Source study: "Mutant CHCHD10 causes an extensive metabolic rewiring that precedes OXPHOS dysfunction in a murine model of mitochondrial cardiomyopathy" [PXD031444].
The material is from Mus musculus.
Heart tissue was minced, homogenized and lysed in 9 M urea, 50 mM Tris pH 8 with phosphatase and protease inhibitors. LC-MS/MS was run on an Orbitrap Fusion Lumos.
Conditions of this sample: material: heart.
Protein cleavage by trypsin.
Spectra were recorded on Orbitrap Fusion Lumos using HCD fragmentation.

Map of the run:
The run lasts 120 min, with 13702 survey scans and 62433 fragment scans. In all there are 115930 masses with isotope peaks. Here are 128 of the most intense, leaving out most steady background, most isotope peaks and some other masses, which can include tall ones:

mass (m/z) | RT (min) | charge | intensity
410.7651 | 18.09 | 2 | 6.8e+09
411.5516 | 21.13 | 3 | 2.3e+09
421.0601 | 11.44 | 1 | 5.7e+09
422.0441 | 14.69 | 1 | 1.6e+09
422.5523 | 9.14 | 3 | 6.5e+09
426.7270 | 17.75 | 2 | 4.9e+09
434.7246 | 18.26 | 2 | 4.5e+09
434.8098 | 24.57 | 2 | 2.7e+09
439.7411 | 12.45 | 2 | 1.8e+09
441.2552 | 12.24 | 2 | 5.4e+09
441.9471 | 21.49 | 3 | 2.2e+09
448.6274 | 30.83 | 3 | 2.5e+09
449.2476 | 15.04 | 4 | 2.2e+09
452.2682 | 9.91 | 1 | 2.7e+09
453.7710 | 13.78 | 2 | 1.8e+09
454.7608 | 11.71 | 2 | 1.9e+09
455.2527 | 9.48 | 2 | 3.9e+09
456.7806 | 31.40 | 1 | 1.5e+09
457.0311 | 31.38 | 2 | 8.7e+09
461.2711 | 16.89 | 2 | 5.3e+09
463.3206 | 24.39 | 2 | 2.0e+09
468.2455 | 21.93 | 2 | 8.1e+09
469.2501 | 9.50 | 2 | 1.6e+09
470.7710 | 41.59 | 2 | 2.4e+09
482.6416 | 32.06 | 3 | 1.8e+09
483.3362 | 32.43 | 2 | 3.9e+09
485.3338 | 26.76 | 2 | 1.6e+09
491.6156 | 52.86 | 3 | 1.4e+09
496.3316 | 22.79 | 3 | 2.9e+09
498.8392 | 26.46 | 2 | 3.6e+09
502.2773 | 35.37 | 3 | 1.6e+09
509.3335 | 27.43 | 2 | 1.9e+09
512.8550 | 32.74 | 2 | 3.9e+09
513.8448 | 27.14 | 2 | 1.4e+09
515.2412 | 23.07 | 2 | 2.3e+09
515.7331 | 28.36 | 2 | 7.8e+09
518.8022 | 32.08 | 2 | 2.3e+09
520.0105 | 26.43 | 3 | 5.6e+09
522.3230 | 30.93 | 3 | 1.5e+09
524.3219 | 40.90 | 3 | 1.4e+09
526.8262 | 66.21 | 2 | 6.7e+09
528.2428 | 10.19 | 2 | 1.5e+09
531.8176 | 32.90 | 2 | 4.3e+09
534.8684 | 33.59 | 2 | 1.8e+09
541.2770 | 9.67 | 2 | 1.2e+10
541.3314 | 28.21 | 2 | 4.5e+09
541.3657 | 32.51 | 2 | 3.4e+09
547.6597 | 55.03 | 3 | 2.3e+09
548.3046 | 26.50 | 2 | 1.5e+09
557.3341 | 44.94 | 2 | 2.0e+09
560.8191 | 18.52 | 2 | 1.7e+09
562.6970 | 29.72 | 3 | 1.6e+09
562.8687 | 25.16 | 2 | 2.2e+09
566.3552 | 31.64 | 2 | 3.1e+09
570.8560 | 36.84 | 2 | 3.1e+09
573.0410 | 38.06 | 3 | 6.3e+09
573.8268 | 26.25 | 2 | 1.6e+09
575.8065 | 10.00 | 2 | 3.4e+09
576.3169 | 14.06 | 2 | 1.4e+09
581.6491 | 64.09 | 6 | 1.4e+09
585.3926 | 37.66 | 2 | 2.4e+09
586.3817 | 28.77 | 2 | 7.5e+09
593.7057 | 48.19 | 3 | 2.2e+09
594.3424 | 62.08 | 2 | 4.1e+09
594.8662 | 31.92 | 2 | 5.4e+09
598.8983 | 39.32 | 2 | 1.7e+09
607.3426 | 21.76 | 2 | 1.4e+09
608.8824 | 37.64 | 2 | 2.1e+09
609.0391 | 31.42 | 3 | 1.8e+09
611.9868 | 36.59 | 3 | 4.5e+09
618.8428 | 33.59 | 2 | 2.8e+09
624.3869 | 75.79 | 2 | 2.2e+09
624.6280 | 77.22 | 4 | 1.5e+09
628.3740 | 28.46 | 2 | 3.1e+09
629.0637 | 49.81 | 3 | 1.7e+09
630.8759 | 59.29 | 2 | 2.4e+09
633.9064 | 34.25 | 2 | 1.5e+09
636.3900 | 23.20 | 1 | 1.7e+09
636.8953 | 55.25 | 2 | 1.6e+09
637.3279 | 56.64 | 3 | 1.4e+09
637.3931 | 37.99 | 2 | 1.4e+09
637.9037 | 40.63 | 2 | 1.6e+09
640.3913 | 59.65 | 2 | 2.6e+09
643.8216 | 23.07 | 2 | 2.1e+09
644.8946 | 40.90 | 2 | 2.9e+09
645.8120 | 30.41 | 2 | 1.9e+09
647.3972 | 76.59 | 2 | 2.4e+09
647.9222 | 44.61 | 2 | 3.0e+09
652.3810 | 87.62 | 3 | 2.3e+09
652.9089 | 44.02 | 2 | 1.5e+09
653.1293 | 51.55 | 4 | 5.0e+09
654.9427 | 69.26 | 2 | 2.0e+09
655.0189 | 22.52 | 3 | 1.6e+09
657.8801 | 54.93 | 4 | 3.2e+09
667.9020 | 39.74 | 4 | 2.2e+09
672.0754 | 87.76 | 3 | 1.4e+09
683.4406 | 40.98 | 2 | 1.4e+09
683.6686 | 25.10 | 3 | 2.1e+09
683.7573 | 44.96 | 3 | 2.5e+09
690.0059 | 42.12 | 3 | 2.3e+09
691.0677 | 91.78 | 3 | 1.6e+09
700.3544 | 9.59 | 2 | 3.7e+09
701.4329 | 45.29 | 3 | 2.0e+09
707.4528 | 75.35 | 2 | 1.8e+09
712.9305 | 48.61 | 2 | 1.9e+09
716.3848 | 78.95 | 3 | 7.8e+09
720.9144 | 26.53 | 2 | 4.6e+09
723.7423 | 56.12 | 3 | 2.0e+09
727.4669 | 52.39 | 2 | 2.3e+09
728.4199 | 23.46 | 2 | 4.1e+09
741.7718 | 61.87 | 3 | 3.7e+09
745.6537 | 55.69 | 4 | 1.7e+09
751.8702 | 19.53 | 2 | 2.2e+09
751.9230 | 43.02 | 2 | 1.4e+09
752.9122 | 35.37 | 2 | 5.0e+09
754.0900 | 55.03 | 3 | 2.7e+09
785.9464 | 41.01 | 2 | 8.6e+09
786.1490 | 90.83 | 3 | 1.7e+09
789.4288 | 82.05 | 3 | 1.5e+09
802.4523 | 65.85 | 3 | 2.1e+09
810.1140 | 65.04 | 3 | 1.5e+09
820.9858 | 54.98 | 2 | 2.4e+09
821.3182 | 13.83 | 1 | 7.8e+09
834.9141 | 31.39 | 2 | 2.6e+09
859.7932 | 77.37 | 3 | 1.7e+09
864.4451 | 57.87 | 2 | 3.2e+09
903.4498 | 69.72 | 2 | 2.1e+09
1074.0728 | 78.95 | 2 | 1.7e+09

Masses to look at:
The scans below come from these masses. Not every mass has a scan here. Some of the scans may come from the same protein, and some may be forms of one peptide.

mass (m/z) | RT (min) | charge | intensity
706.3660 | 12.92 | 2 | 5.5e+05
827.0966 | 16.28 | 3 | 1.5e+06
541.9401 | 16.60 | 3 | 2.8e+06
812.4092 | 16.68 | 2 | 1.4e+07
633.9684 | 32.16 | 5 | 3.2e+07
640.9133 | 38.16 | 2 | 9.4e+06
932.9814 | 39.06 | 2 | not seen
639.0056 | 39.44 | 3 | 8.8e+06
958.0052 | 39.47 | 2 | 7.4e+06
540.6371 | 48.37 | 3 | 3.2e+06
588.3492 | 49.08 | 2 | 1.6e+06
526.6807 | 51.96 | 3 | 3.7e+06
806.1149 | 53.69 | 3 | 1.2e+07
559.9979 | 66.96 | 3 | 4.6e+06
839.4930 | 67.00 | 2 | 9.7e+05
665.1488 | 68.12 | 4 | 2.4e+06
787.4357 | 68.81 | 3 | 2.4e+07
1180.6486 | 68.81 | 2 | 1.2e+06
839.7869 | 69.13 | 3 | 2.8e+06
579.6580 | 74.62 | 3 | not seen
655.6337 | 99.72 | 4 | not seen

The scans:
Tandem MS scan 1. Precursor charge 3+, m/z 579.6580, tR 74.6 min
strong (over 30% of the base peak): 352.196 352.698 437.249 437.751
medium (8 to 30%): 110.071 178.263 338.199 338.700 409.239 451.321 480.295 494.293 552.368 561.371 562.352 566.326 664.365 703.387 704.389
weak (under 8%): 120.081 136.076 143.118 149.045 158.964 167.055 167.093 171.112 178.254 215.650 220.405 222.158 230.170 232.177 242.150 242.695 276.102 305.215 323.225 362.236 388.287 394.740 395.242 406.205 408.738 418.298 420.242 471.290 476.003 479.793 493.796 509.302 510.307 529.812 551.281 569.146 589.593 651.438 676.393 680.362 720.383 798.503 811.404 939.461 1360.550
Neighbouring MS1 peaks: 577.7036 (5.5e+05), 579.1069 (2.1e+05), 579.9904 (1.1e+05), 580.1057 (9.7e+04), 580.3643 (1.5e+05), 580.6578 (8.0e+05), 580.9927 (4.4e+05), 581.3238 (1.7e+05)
Fragment annotation: 451.321 [y1 +K(tmtpro)], 552.368 [y2 +T], 651.438 [y3 +V], 798.503 [y4 +F], 420.242 [b1 +(tmtpro)-D], 551.281 [b2 +M], 664.365 [b3 +L], 811.404 [b4 +M(ox)], 939.461 [b5 +Q], 120.081 [imm. F], 305.215 [intact tag]
Peptide: (tmtpro)-DMLM(ox)QFVTK(tmtpro)
Estimated confidence: highly likely, 90%

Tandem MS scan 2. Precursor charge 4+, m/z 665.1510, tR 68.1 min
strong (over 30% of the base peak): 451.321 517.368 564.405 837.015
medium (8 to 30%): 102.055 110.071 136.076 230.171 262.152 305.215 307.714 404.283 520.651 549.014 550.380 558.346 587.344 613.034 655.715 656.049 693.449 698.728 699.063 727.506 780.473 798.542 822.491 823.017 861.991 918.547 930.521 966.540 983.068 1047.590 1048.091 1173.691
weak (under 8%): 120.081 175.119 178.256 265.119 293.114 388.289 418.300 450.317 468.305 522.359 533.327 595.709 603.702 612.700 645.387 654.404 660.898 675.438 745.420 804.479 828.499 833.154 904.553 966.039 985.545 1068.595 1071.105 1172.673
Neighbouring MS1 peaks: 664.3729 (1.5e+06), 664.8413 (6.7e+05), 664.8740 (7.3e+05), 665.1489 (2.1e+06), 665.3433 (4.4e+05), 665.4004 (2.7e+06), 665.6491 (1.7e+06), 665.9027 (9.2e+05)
Fragment annotation: 451.321 [y1 +K(tmtpro)], 564.405 [y2 +L], 693.449 [y3 +E], 822.491 [y4 +E], 861.991 [y12++], 930.521 [y13++ +H], 966.039 [y14++ +A], 1071.105 [y16++ +PL], 404.283 [b1 +(tmtpro)-V], 517.368 [b2 +L], 727.506 [b4 +PL], 798.542 [b5 +A], 468.305 [b6++ +H], 780.473 [b12++], 520.651 [b12+++], 837.015 [b13++ +L], 558.346 [b13+++], 918.547 [b14++ +Y], 612.700 [b14+++], 983.068 [b15++ +E], 655.715 [b15+++], 1047.590 [b16++ +E], 698.728 [b16+++], 675.438 [y3-H2O], 804.479 [y4-H2O], 645.387 [b9-NH3++], 828.499 [b13-NH3++], 660.898 [precursor-NH3++++], 265.119 [int(YE-CO)], 293.114 [int(YE)], 102.055 [imm. E], 110.071 [imm. H], 136.076 [imm. Y], 305.215 [intact tag], 613.034 [b14+++ iso1], 656.049 [b15+++ iso1], 699.063 [b16+++ iso1], 966.540 [y14++ iso1], 1048.091 [b16++ iso1]
Peptide: (tmtpro)-VLPLAHSQRPVGLYEELK(tmtpro)
Estimated confidence: almost certain, 99%

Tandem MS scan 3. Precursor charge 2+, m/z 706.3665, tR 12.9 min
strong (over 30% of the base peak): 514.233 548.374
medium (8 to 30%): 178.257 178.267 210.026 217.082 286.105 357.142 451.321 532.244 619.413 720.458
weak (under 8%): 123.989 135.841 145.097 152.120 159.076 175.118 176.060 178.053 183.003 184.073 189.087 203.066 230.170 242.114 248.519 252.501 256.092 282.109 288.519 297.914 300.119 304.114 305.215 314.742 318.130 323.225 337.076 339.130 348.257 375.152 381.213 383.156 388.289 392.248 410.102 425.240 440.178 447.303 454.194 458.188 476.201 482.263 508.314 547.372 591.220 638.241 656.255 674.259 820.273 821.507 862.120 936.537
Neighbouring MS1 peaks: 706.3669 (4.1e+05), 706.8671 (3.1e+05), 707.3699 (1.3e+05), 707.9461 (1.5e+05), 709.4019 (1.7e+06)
Fragment annotation: 451.321 [y1 +K(tmtpro)], 548.374 [y2 +P], 619.413 [y3 +A], 720.458 [y4 +T], 821.507 [y5 +T], 936.537 [y6 +D], 217.082 [b2 +TD], 304.114 [b3 +S], 375.152 [b4 +A], 476.201 [b5 +T], 286.105 [b3-H2O], 357.142 [b4-H2O], 458.188 [b5-H2O], 674.259 [b7-H2O], 189.087 [a2], 159.076 [int(SA)], 203.066 [int(DS)], 300.119 [int(TDT-H2O)], 318.130 [int(TDT)], 305.215 [intact tag]
Peptide: TDSATDTTAPK(tmtpro)
Estimated confidence: almost certain, 99%

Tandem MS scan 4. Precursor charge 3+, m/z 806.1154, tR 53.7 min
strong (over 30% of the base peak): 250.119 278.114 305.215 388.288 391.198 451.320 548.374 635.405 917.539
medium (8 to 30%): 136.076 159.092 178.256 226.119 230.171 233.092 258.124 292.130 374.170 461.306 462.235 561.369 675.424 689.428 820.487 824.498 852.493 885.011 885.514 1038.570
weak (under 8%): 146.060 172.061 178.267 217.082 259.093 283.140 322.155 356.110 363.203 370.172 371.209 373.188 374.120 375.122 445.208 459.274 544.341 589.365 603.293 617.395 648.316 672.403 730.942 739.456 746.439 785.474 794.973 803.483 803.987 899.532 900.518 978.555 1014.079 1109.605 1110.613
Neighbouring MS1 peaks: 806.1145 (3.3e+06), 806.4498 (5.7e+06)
Fragment annotation: 451.320 [y1 +K(tmtpro)], 548.374 [y2 +P], 635.405 [y3 +S], 820.487 [y5 +GQ], 917.539 [y6 +P], 459.274 [y6++], 675.424 [y7++ +K(tmtpro)], 739.456 [y8++ +Q], 803.483 [y9++ +Q], 885.011 [y10++ +Y], 278.114 [b2 +NY], 391.198 [b3 +L], 462.235 [b4 +A], 648.316 [b5 +W], 617.395 [y3-H2O], 746.439 [y4-NH3], 899.532 [y6-H2O], 900.518 [y6-NH3], 730.942 [y8-NH3++], 794.973 [y9-NH3++], 373.188 [b3-H2O], 374.170 [b3-NH3], 445.208 [b4-NH3], 250.119 [a2], 363.203 [a3], 258.124 [int(AW)], 283.140 [int(PGQ)], 292.130 [int(YQ)], 370.172 [int(PGQS)], 371.209 [int(LAW)], 561.369 [int(QK(tmtpro))], 689.428 [int(QQK(tmtpro))], 852.493 [int(YQQK(tmtpro))], 136.076 [imm. Y], 159.092 [imm. W], 305.215 [intact tag], 803.987 [y9++ iso1], 885.514 [y10++ iso1]
Peptide: NYLAWYQQK(tmtpro)PGQSPK(tmtpro)
Estimated confidence: almost certain, 99%

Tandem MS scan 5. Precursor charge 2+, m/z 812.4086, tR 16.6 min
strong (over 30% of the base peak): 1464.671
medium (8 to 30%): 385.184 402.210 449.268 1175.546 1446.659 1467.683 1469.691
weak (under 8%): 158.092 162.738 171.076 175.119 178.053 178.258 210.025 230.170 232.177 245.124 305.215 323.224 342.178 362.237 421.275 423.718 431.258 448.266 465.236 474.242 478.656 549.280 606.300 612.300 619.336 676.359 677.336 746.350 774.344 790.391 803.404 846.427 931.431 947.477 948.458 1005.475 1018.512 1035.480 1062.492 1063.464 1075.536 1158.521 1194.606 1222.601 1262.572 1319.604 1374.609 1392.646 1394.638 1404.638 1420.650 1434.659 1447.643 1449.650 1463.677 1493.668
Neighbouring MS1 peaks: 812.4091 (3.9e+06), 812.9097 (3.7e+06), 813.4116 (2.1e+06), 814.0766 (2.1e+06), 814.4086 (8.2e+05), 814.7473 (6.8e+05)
Fragment annotation: 175.119 [y1 +R], 402.210 [y4 +P(ox)GG], 549.280 [y5 +F], 606.300 [y6 +G], 677.336 [y7 +A], 948.458 [y10 +P(ox)GT], 1005.475 [y11 +G], 1062.492 [y12 +G], 1175.546 [y13 +P(ox)], 1262.572 [y14 +S], 362.237 [b1 +(tmtpro)-G], 449.268 [b2 +S], 619.336 [b4 +P(ox)G], 676.359 [b5 +G], 846.427 [b7 +P(ox)G], 947.477 [b8 +T], 1018.512 [b9 +A], 1075.536 [b10 +G], 1222.601 [b11 +F], 158.092 [y1-NH3], 385.184 [y4-NH3], 931.431 [y10-NH3], 1158.521 [y13-NH3], 431.258 [b2-H2O], 421.275 [a2], 1194.606 [a11], 803.404 [precursor-H2O++], 305.215 [intact tag]
Peptide: (tmtpro)-GSP(ox)GGP(ox)GTAGFP(ox)GGR
Estimated confidence: more likely than not, 75%
Not ruled out: anything else (less likely, 25%)

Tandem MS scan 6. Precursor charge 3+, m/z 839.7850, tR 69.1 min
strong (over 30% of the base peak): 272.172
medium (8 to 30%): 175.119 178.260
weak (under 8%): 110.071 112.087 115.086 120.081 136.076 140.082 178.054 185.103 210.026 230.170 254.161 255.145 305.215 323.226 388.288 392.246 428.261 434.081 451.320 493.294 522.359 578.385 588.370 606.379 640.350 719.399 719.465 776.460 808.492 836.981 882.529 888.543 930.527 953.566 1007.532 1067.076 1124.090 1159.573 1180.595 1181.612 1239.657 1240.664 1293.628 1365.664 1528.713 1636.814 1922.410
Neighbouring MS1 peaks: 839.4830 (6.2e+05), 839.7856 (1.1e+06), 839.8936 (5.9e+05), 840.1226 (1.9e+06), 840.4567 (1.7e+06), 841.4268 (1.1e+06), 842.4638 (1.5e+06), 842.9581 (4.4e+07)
Fragment annotation: 175.119 [y1 +R], 272.172 [y2 +P], 392.246 [b1 +(tmtpro)-S], 493.294 [b2 +T], 606.379 [b3 +I], 719.465 [b4 +L], 882.529 [b5 +Y], 953.566 [b6 +A], 1239.657 [b9 +GND], 254.161 [y2-H2O], 255.145 [y2-NH3], 588.370 [b3-H2O], 578.385 [a3], 719.399 [int(GNDK(tmtpro))], 112.087 [imm. R-NH3], 136.076 [imm. Y], 305.215 [intact tag], 1240.664 [b9 iso1]
Peptide: (tmtpro)-STILYAGNDK(tmtpro)WC(cam)LDPR
Estimated confidence: almost certain, 99%

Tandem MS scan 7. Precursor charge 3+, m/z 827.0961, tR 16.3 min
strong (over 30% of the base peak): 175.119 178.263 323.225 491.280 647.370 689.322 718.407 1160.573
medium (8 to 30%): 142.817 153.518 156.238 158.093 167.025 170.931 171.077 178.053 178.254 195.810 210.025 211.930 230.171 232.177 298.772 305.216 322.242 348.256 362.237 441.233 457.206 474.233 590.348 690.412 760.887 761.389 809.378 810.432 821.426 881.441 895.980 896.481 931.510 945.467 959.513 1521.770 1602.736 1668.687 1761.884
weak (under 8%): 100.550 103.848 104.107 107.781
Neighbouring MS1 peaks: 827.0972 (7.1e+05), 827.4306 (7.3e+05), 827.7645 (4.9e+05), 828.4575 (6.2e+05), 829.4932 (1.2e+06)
Fragment annotation: 175.119 [y1 +R], 474.233 [y4 +P(ox)GE], 689.322 [y7 +SGA], 760.887 [y13++], 1761.884 [y16 +P(ox)GA], 881.441 [y16++], 945.467 [y18++ +GA], 362.237 [b1 +(tmtpro)-G], 491.280 [b2 +E], 590.348 [b3 +V], 647.370 [b4 +G], 718.407 [b5 +A], 959.513 [b8 +P(ox)GA], 895.980 [b14++], 158.093 [y1-NH3], 457.206 [y4-NH3], 690.412 [a5], 821.426 [precursor-NH3+++], 171.077 [int(P(ox)G)], 305.216 [intact tag], 761.389 [y13++ iso1], 896.481 [b14++ iso1]
Peptide: (tmtpro)-GEVGAP(ox)GAP(ox)GGK(tmtpro)GDSGAP(ox)GER
Estimated confidence: about even, 40%
Not ruled out: anything else (about even, 60%)

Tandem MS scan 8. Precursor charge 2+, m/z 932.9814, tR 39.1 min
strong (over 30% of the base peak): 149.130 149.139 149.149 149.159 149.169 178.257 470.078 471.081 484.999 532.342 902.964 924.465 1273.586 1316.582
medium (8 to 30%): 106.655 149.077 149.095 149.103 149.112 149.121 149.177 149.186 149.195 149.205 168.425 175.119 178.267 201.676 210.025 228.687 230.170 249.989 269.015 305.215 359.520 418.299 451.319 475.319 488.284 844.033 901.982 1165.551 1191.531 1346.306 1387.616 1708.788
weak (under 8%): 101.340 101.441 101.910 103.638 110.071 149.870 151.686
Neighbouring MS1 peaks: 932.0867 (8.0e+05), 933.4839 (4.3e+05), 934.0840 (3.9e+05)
Fragment annotation: -
Peptide: no peptide assigned

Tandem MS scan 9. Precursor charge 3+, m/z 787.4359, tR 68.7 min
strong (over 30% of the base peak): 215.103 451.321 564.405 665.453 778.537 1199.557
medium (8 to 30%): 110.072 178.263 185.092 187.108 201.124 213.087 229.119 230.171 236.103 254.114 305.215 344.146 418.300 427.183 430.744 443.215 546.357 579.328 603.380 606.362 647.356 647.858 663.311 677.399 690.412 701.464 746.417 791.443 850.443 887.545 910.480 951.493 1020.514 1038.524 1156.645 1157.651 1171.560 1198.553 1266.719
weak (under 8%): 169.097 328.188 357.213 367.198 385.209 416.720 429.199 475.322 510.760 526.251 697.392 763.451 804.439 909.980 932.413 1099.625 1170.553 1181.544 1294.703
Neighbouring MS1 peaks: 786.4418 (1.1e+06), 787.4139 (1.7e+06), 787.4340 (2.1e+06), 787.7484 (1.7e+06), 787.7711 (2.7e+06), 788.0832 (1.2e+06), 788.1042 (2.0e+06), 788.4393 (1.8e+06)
Fragment annotation: 451.321 [y1 +K(tmtpro)], 564.405 [y2 +L], 665.453 [y3 +T], 778.537 [y4 +I], 418.300 [b1 +(tmtpro)-L], 546.357 [b2 +Q], 603.380 [b3 +G], 690.412 [b4 +S], 850.443 [b5 +C(cam)], 951.493 [b6 +T], 1038.524 [b7 +S], 1198.553 [b8 +C(cam)], 1020.514 [b7-H2O], 1170.553 [a8], 385.209 [int(PSSI)], 305.215 [intact tag], 1171.560 [a8 iso1], 1199.557 [b8 iso1]
Peptide: (tmtpro)-LQGSC(cam)TSC(cam)PSSIITLK(tmtpro)
Estimated confidence: almost certain, 99%

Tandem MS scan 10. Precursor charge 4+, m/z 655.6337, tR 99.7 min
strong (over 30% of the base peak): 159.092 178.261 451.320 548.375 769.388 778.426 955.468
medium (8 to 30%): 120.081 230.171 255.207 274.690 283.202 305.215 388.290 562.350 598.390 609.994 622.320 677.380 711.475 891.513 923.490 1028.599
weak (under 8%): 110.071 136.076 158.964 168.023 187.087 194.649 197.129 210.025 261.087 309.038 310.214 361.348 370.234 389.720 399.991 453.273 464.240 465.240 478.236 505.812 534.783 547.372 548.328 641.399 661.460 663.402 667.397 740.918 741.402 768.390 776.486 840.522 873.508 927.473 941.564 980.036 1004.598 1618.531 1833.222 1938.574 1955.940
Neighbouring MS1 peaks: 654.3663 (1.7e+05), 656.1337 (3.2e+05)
Fragment annotation: 451.320 [y1 +K(tmtpro)], 548.375 [y2 +P], 274.690 [y2++], 661.460 [y3 +I], 776.486 [y8++], 622.320 [b3 +(tmtpro)-MAD], 769.388 [b4 +F], 955.468 [b5 +W], 923.490 [b10++], 980.036 [b11++ +L], 927.473 [a5], 562.350 [int(EK(tmtpro))], 663.402 [int(TEK(tmtpro))], 677.380 [int(EK(tmtpro)D)], 778.426 [int(TEK(tmtpro)D)], 120.081 [imm. F], 159.092 [imm. W], 305.215 [intact tag]
Peptide: (tmtpro)-MADFWLTEK(tmtpro)DLIPK(tmtpro)
Estimated confidence: almost certain, 99%

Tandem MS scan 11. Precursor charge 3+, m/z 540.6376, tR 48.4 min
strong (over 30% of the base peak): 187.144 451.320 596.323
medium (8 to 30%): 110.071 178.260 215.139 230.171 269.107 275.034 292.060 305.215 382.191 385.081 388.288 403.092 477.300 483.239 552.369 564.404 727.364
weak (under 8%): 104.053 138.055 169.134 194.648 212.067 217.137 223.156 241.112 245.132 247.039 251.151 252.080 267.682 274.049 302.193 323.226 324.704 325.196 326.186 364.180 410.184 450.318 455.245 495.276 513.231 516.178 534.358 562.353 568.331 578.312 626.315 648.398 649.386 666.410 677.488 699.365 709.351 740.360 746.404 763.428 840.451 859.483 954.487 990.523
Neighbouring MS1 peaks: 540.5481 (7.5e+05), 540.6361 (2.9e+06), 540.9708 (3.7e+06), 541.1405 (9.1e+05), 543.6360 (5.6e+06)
Fragment annotation: 451.320 [y1 +K(tmtpro)], 552.369 [y2 +T], 666.410 [y3 +N], 215.139 [b2 +TI], 483.239 [b4 +MH], 596.323 [b5 +L], 727.364 [b6 +M], 840.451 [b7 +I], 954.487 [b8 +N], 534.358 [y2-H2O], 267.682 [y2-H2O++], 648.398 [y3-H2O], 649.386 [y3-NH3], 324.704 [y3-H2O++], 325.196 [y3-NH3++], 763.428 [y4-NH3], 578.312 [b5-H2O], 709.351 [b6-H2O], 187.144 [a2], 455.245 [a4], 568.331 [a5], 699.365 [a6], 217.137 [int(IM-CO)], 223.156 [int(HL-CO)], 241.112 [int(MH-CO)], 245.132 [int(IM)], 251.151 [int(HL)], 269.107 [int(MH)], 382.191 [int(IMH)], 495.276 [int(IMHL)], 513.231 [int(MHLM)], 104.053 [imm. M], 110.071 [imm. H], 305.215 [intact tag]
Peptide: TIMHLMINNTK(tmtpro)
Estimated confidence: almost certain, 99%

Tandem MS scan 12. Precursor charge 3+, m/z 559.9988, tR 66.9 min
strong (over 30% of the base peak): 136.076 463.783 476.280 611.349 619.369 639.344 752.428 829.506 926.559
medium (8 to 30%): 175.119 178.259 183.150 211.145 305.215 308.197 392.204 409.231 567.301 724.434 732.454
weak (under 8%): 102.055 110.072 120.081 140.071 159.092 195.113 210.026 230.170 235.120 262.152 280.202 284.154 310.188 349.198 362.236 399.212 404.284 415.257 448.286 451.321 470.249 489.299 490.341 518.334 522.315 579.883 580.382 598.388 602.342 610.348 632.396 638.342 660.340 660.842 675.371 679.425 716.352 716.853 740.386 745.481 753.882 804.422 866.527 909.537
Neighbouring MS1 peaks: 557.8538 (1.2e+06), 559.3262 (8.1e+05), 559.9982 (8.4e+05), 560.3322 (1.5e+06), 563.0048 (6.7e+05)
Fragment annotation: 175.119 [y1 +R], 409.231 [y3 +PH], 522.315 [y4 +L], 619.369 [y5 +P], 310.188 [y5++], 732.454 [y6 +L], 829.506 [y7 +P], 415.257 [y7++], 926.559 [y8 +P], 463.783 [y8++], 362.236 [b1 +(tmtpro)-G], 476.280 [b2 +N], 639.344 [b3 +Y], 752.428 [b4 +L], 392.204 [y3-NH3], 602.342 [y5-NH3], 909.537 [y8-NH3], 448.286 [a2], 611.349 [a3], 724.434 [a4], 183.150 [int(LP-CO)], 195.113 [int(PP)], 211.145 [int(LP)], 235.120 [int(PH)], 308.197 [int(LPP)], 518.334 [int(PPLPL)], 110.072 [imm. H], 136.076 [imm. Y], 305.215 [intact tag]
Peptide: (tmtpro)-GNYLPPLPLPHR
Estimated confidence: almost certain, 99%

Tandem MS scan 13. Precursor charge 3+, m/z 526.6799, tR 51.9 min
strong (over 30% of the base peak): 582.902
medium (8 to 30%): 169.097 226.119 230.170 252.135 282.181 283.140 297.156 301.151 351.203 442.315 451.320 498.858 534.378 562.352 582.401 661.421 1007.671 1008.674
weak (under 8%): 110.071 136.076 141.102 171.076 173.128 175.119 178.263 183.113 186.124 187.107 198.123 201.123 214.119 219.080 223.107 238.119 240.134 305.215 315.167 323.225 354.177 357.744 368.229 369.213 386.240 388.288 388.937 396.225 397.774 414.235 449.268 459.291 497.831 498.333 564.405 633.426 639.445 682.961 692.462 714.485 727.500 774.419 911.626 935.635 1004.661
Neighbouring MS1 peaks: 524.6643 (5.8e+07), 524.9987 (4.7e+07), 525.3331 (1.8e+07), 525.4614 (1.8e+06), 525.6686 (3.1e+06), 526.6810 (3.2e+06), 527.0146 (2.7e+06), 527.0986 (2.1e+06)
Fragment annotation: 451.320 [y1 +K(tmtpro)], 442.315 [y2++ +K(tmtpro)], 498.858 [y3++ +L], 534.378 [y4++ +A], 582.902 [y5++ +P], 639.445 [y6++ +L], 682.961 [y7++ +S], 214.119 [b3 +GGV], 301.151 [b4 +S], 414.235 [b5 +L], 283.140 [b4-H2O], 396.225 [b5-H2O], 186.124 [a3], 386.240 [a5], 141.102 [int(PA-CO)], 169.097 [int(PA)], 173.128 [int(SL-CO)], 183.113 [int(SL-H2O)], 187.107 [int(VS)], 201.123 [int(SL)], 282.181 [int(LPA)], 369.213 [int(SLPA)], 714.485 [int(PALK(tmtpro))], 305.215 [intact tag]
Peptide: GGVSLPALK(tmtpro)K(tmtpro)
Estimated confidence: almost certain, 99%

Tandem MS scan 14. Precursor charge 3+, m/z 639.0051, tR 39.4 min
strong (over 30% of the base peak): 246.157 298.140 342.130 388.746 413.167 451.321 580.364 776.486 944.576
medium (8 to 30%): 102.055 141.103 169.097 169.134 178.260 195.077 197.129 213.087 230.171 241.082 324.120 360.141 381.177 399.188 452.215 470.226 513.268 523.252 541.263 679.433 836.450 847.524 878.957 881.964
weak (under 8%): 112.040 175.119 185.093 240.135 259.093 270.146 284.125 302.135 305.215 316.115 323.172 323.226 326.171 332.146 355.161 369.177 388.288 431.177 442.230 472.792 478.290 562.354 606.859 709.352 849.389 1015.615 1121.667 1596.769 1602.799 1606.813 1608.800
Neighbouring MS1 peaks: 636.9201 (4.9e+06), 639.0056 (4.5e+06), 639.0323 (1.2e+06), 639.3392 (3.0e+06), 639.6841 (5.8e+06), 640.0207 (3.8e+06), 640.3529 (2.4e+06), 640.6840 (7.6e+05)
Fragment annotation: 451.321 [y1 +K(tmtpro)], 580.364 [y2 +E], 679.433 [y3 +V], 776.486 [y4 +P], 388.746 [y4++], 847.524 [y5 +A], 944.576 [y6 +P], 472.792 [y6++], 1015.615 [y7 +A], 259.093 [b2 +(ac)-SE], 360.141 [b3 +T], 431.177 [b4 +A], 562.354 [y2-H2O], 241.082 [b2-H2O], 342.130 [b3-H2O], 413.167 [b4-H2O], 102.055 [a1], 332.146 [a3], 141.103 [int(AP-CO)], 169.097 [int(AP)], 169.134 [int(PV-CO)], 197.129 [int(PV)], 240.135 [int(APA)], 270.146 [int(TAP)], 284.125 [int(ETA-H2O)], 298.140 [int(PAE)], 302.135 [int(ETA)], 326.171 [int(PVE)], 369.177 [int(APAE)], 399.188 [int(ETAP)], 470.226 [int(PAETA)], 541.263 [int(PAETAA)], 305.215 [intact tag]
Peptide: (ac)-SETAPAETAAPAPVEK(tmtpro)
Estimated confidence: almost certain, 99%

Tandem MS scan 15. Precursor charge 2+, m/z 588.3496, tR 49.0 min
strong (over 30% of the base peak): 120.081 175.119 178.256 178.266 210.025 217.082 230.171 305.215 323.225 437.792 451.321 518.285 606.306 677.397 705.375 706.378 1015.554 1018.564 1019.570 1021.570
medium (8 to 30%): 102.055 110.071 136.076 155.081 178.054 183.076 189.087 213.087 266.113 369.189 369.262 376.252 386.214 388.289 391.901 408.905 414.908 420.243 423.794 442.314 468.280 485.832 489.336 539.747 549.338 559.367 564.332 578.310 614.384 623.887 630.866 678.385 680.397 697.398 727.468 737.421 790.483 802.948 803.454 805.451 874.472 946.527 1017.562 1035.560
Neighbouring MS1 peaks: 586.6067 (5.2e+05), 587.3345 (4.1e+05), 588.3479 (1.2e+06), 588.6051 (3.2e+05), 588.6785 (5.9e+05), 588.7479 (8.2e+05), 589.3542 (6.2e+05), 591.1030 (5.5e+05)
Fragment annotation: 175.119 [y1 +R], 386.214 [y3 +PN], 549.338 [b2 +(tmtpro)-ML], 677.397 [b3 +Q], 790.483 [b4 +I], 369.189 [y3-NH3], 305.215 [intact tag]
Peptide: (tmtpro)-MLQIPNR
Estimated confidence: more likely than not, 80%
Not ruled out: anything else (less likely, 20%)

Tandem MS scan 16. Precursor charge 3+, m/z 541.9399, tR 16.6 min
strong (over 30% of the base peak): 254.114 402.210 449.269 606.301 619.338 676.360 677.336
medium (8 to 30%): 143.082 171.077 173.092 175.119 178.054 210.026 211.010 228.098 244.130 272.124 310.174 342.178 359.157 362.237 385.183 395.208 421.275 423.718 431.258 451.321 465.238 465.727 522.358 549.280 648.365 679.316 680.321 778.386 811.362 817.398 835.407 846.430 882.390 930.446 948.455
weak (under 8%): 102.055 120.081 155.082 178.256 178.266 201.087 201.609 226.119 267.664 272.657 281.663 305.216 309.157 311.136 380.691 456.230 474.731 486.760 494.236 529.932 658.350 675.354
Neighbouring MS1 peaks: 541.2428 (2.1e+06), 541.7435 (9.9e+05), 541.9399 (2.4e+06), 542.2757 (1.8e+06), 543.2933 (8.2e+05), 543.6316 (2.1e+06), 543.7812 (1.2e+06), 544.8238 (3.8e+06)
Fragment annotation: 175.119 [y1 +R], 402.210 [y4 +P(ox)GG], 201.609 [y4++], 549.280 [y5 +F], 606.301 [y6 +G], 677.336 [y7 +A], 778.386 [y8 +T], 835.407 [y9 +G], 948.455 [y10 +P(ox)], 474.731 [y10++], 362.237 [b1 +(tmtpro)-G], 449.269 [b2 +S], 619.338 [b4 +P(ox)G], 676.360 [b5 +G], 846.430 [b7 +P(ox)G], 385.183 [y4-NH3], 380.691 [y8-H2O++], 817.398 [y9-H2O], 930.446 [y10-H2O], 465.727 [y10-H2O++], 494.236 [y11-H2O++], 431.258 [b2-H2O], 658.350 [b5-H2O], 421.275 [a2], 648.365 [a5], 143.082 [int(P(ox)G-CO)], 155.082 [int(TA-H2O)], 171.077 [int(P(ox)G)], 173.092 [int(TA)], 201.087 [int(SP(ox))], 228.098 [int(P(ox)GG)], 254.114 [int(P(ox)GT-H2O)], 272.124 [int(P(ox)GT)], 120.081 [imm. F], 305.216 [intact tag]
Peptide: (tmtpro)-GSP(ox)GGP(ox)GTAGFP(ox)GGR
Estimated confidence: more likely than not, 75%
Not ruled out: anything else (less likely, 25%)

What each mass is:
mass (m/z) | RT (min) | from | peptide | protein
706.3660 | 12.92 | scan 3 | TDSATDTTAPK(tmtpro) | Fasn
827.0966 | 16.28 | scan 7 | (tmtpro)-GEVGAP(ox)GAP(ox)GGK(tmtpro)GDSGAP(ox)GER (only a guess) | Col3a1, if the peptide is right
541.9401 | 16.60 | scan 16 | (tmtpro)-GSP(ox)GGP(ox)GTAGFP(ox)GGR (uncertain) | Col3a1, if the peptide is right
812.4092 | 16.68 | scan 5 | (tmtpro)-GSP(ox)GGP(ox)GTAGFP(ox)GGR (uncertain) | Col3a1, if the peptide is right
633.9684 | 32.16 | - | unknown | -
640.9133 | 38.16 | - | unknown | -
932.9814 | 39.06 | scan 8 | unknown | -
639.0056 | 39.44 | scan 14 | (ac)-SETAPAETAAPAPVEK(tmtpro) | H1-5
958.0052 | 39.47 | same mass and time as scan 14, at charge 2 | (ac)-SETAPAETAAPAPVEK(tmtpro) | H1-5
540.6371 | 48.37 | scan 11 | TIMHLMINNTK(tmtpro) | Dnm1 (or a close relative)
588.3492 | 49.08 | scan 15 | (tmtpro)-MLQIPNR (uncertain) | Mrpl17, if the peptide is right
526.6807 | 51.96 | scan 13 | GGVSLPALK(tmtpro)K(tmtpro) | H1-5
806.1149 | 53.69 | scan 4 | NYLAWYQQK(tmtpro)PGQSPK(tmtpro) | Igkv8-30
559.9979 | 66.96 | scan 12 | (tmtpro)-GNYLPPLPLPHR | Mrpl17
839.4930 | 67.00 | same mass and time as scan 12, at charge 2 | (tmtpro)-GNYLPPLPLPHR | Mrpl17
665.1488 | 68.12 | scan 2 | (tmtpro)-VLPLAHSQRPVGLYEELK(tmtpro) | Minpp1
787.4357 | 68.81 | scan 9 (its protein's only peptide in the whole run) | (tmtpro)-LQGSC(cam)TSC(cam)PSSIITLK(tmtpro) | Nfu1 (rests on one peptide)
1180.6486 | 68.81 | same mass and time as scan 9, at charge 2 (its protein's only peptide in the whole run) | (tmtpro)-LQGSC(cam)TSC(cam)PSSIITLK(tmtpro) | Nfu1 (rests on one peptide)
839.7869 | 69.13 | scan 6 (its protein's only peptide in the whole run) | (tmtpro)-STILYAGNDK(tmtpro)WC(cam)LDPR | Ntm (rests on one peptide)
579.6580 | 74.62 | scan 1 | (tmtpro)-DMLM(ox)QFVTK(tmtpro) | Dnm1
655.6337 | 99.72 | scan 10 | (tmtpro)-MADFWLTEK(tmtpro)DLIPK(tmtpro) | Mrpl17

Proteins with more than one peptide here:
- Scans 1 and 11: 2 peptides of Dynamin-1 (Dnm1, P39053). These scans cover residues 158-166 and 684-694 of its 867 residues. 1 of the peptides could also come from a close relative.
- Scans 10 and 12: 2 peptides of Large ribosomal subunit protein bL17m (Mrpl17, Q9D8P4). These scans cover residues 75-88 and 128-139 of its 176 residues. Scan 15 may belong here too.
- Scans 13 and 14: 2 peptides of Histone H1.5 (H1-5, P43276). These scans cover residues 2-17 and 55-64 of its 223 residues.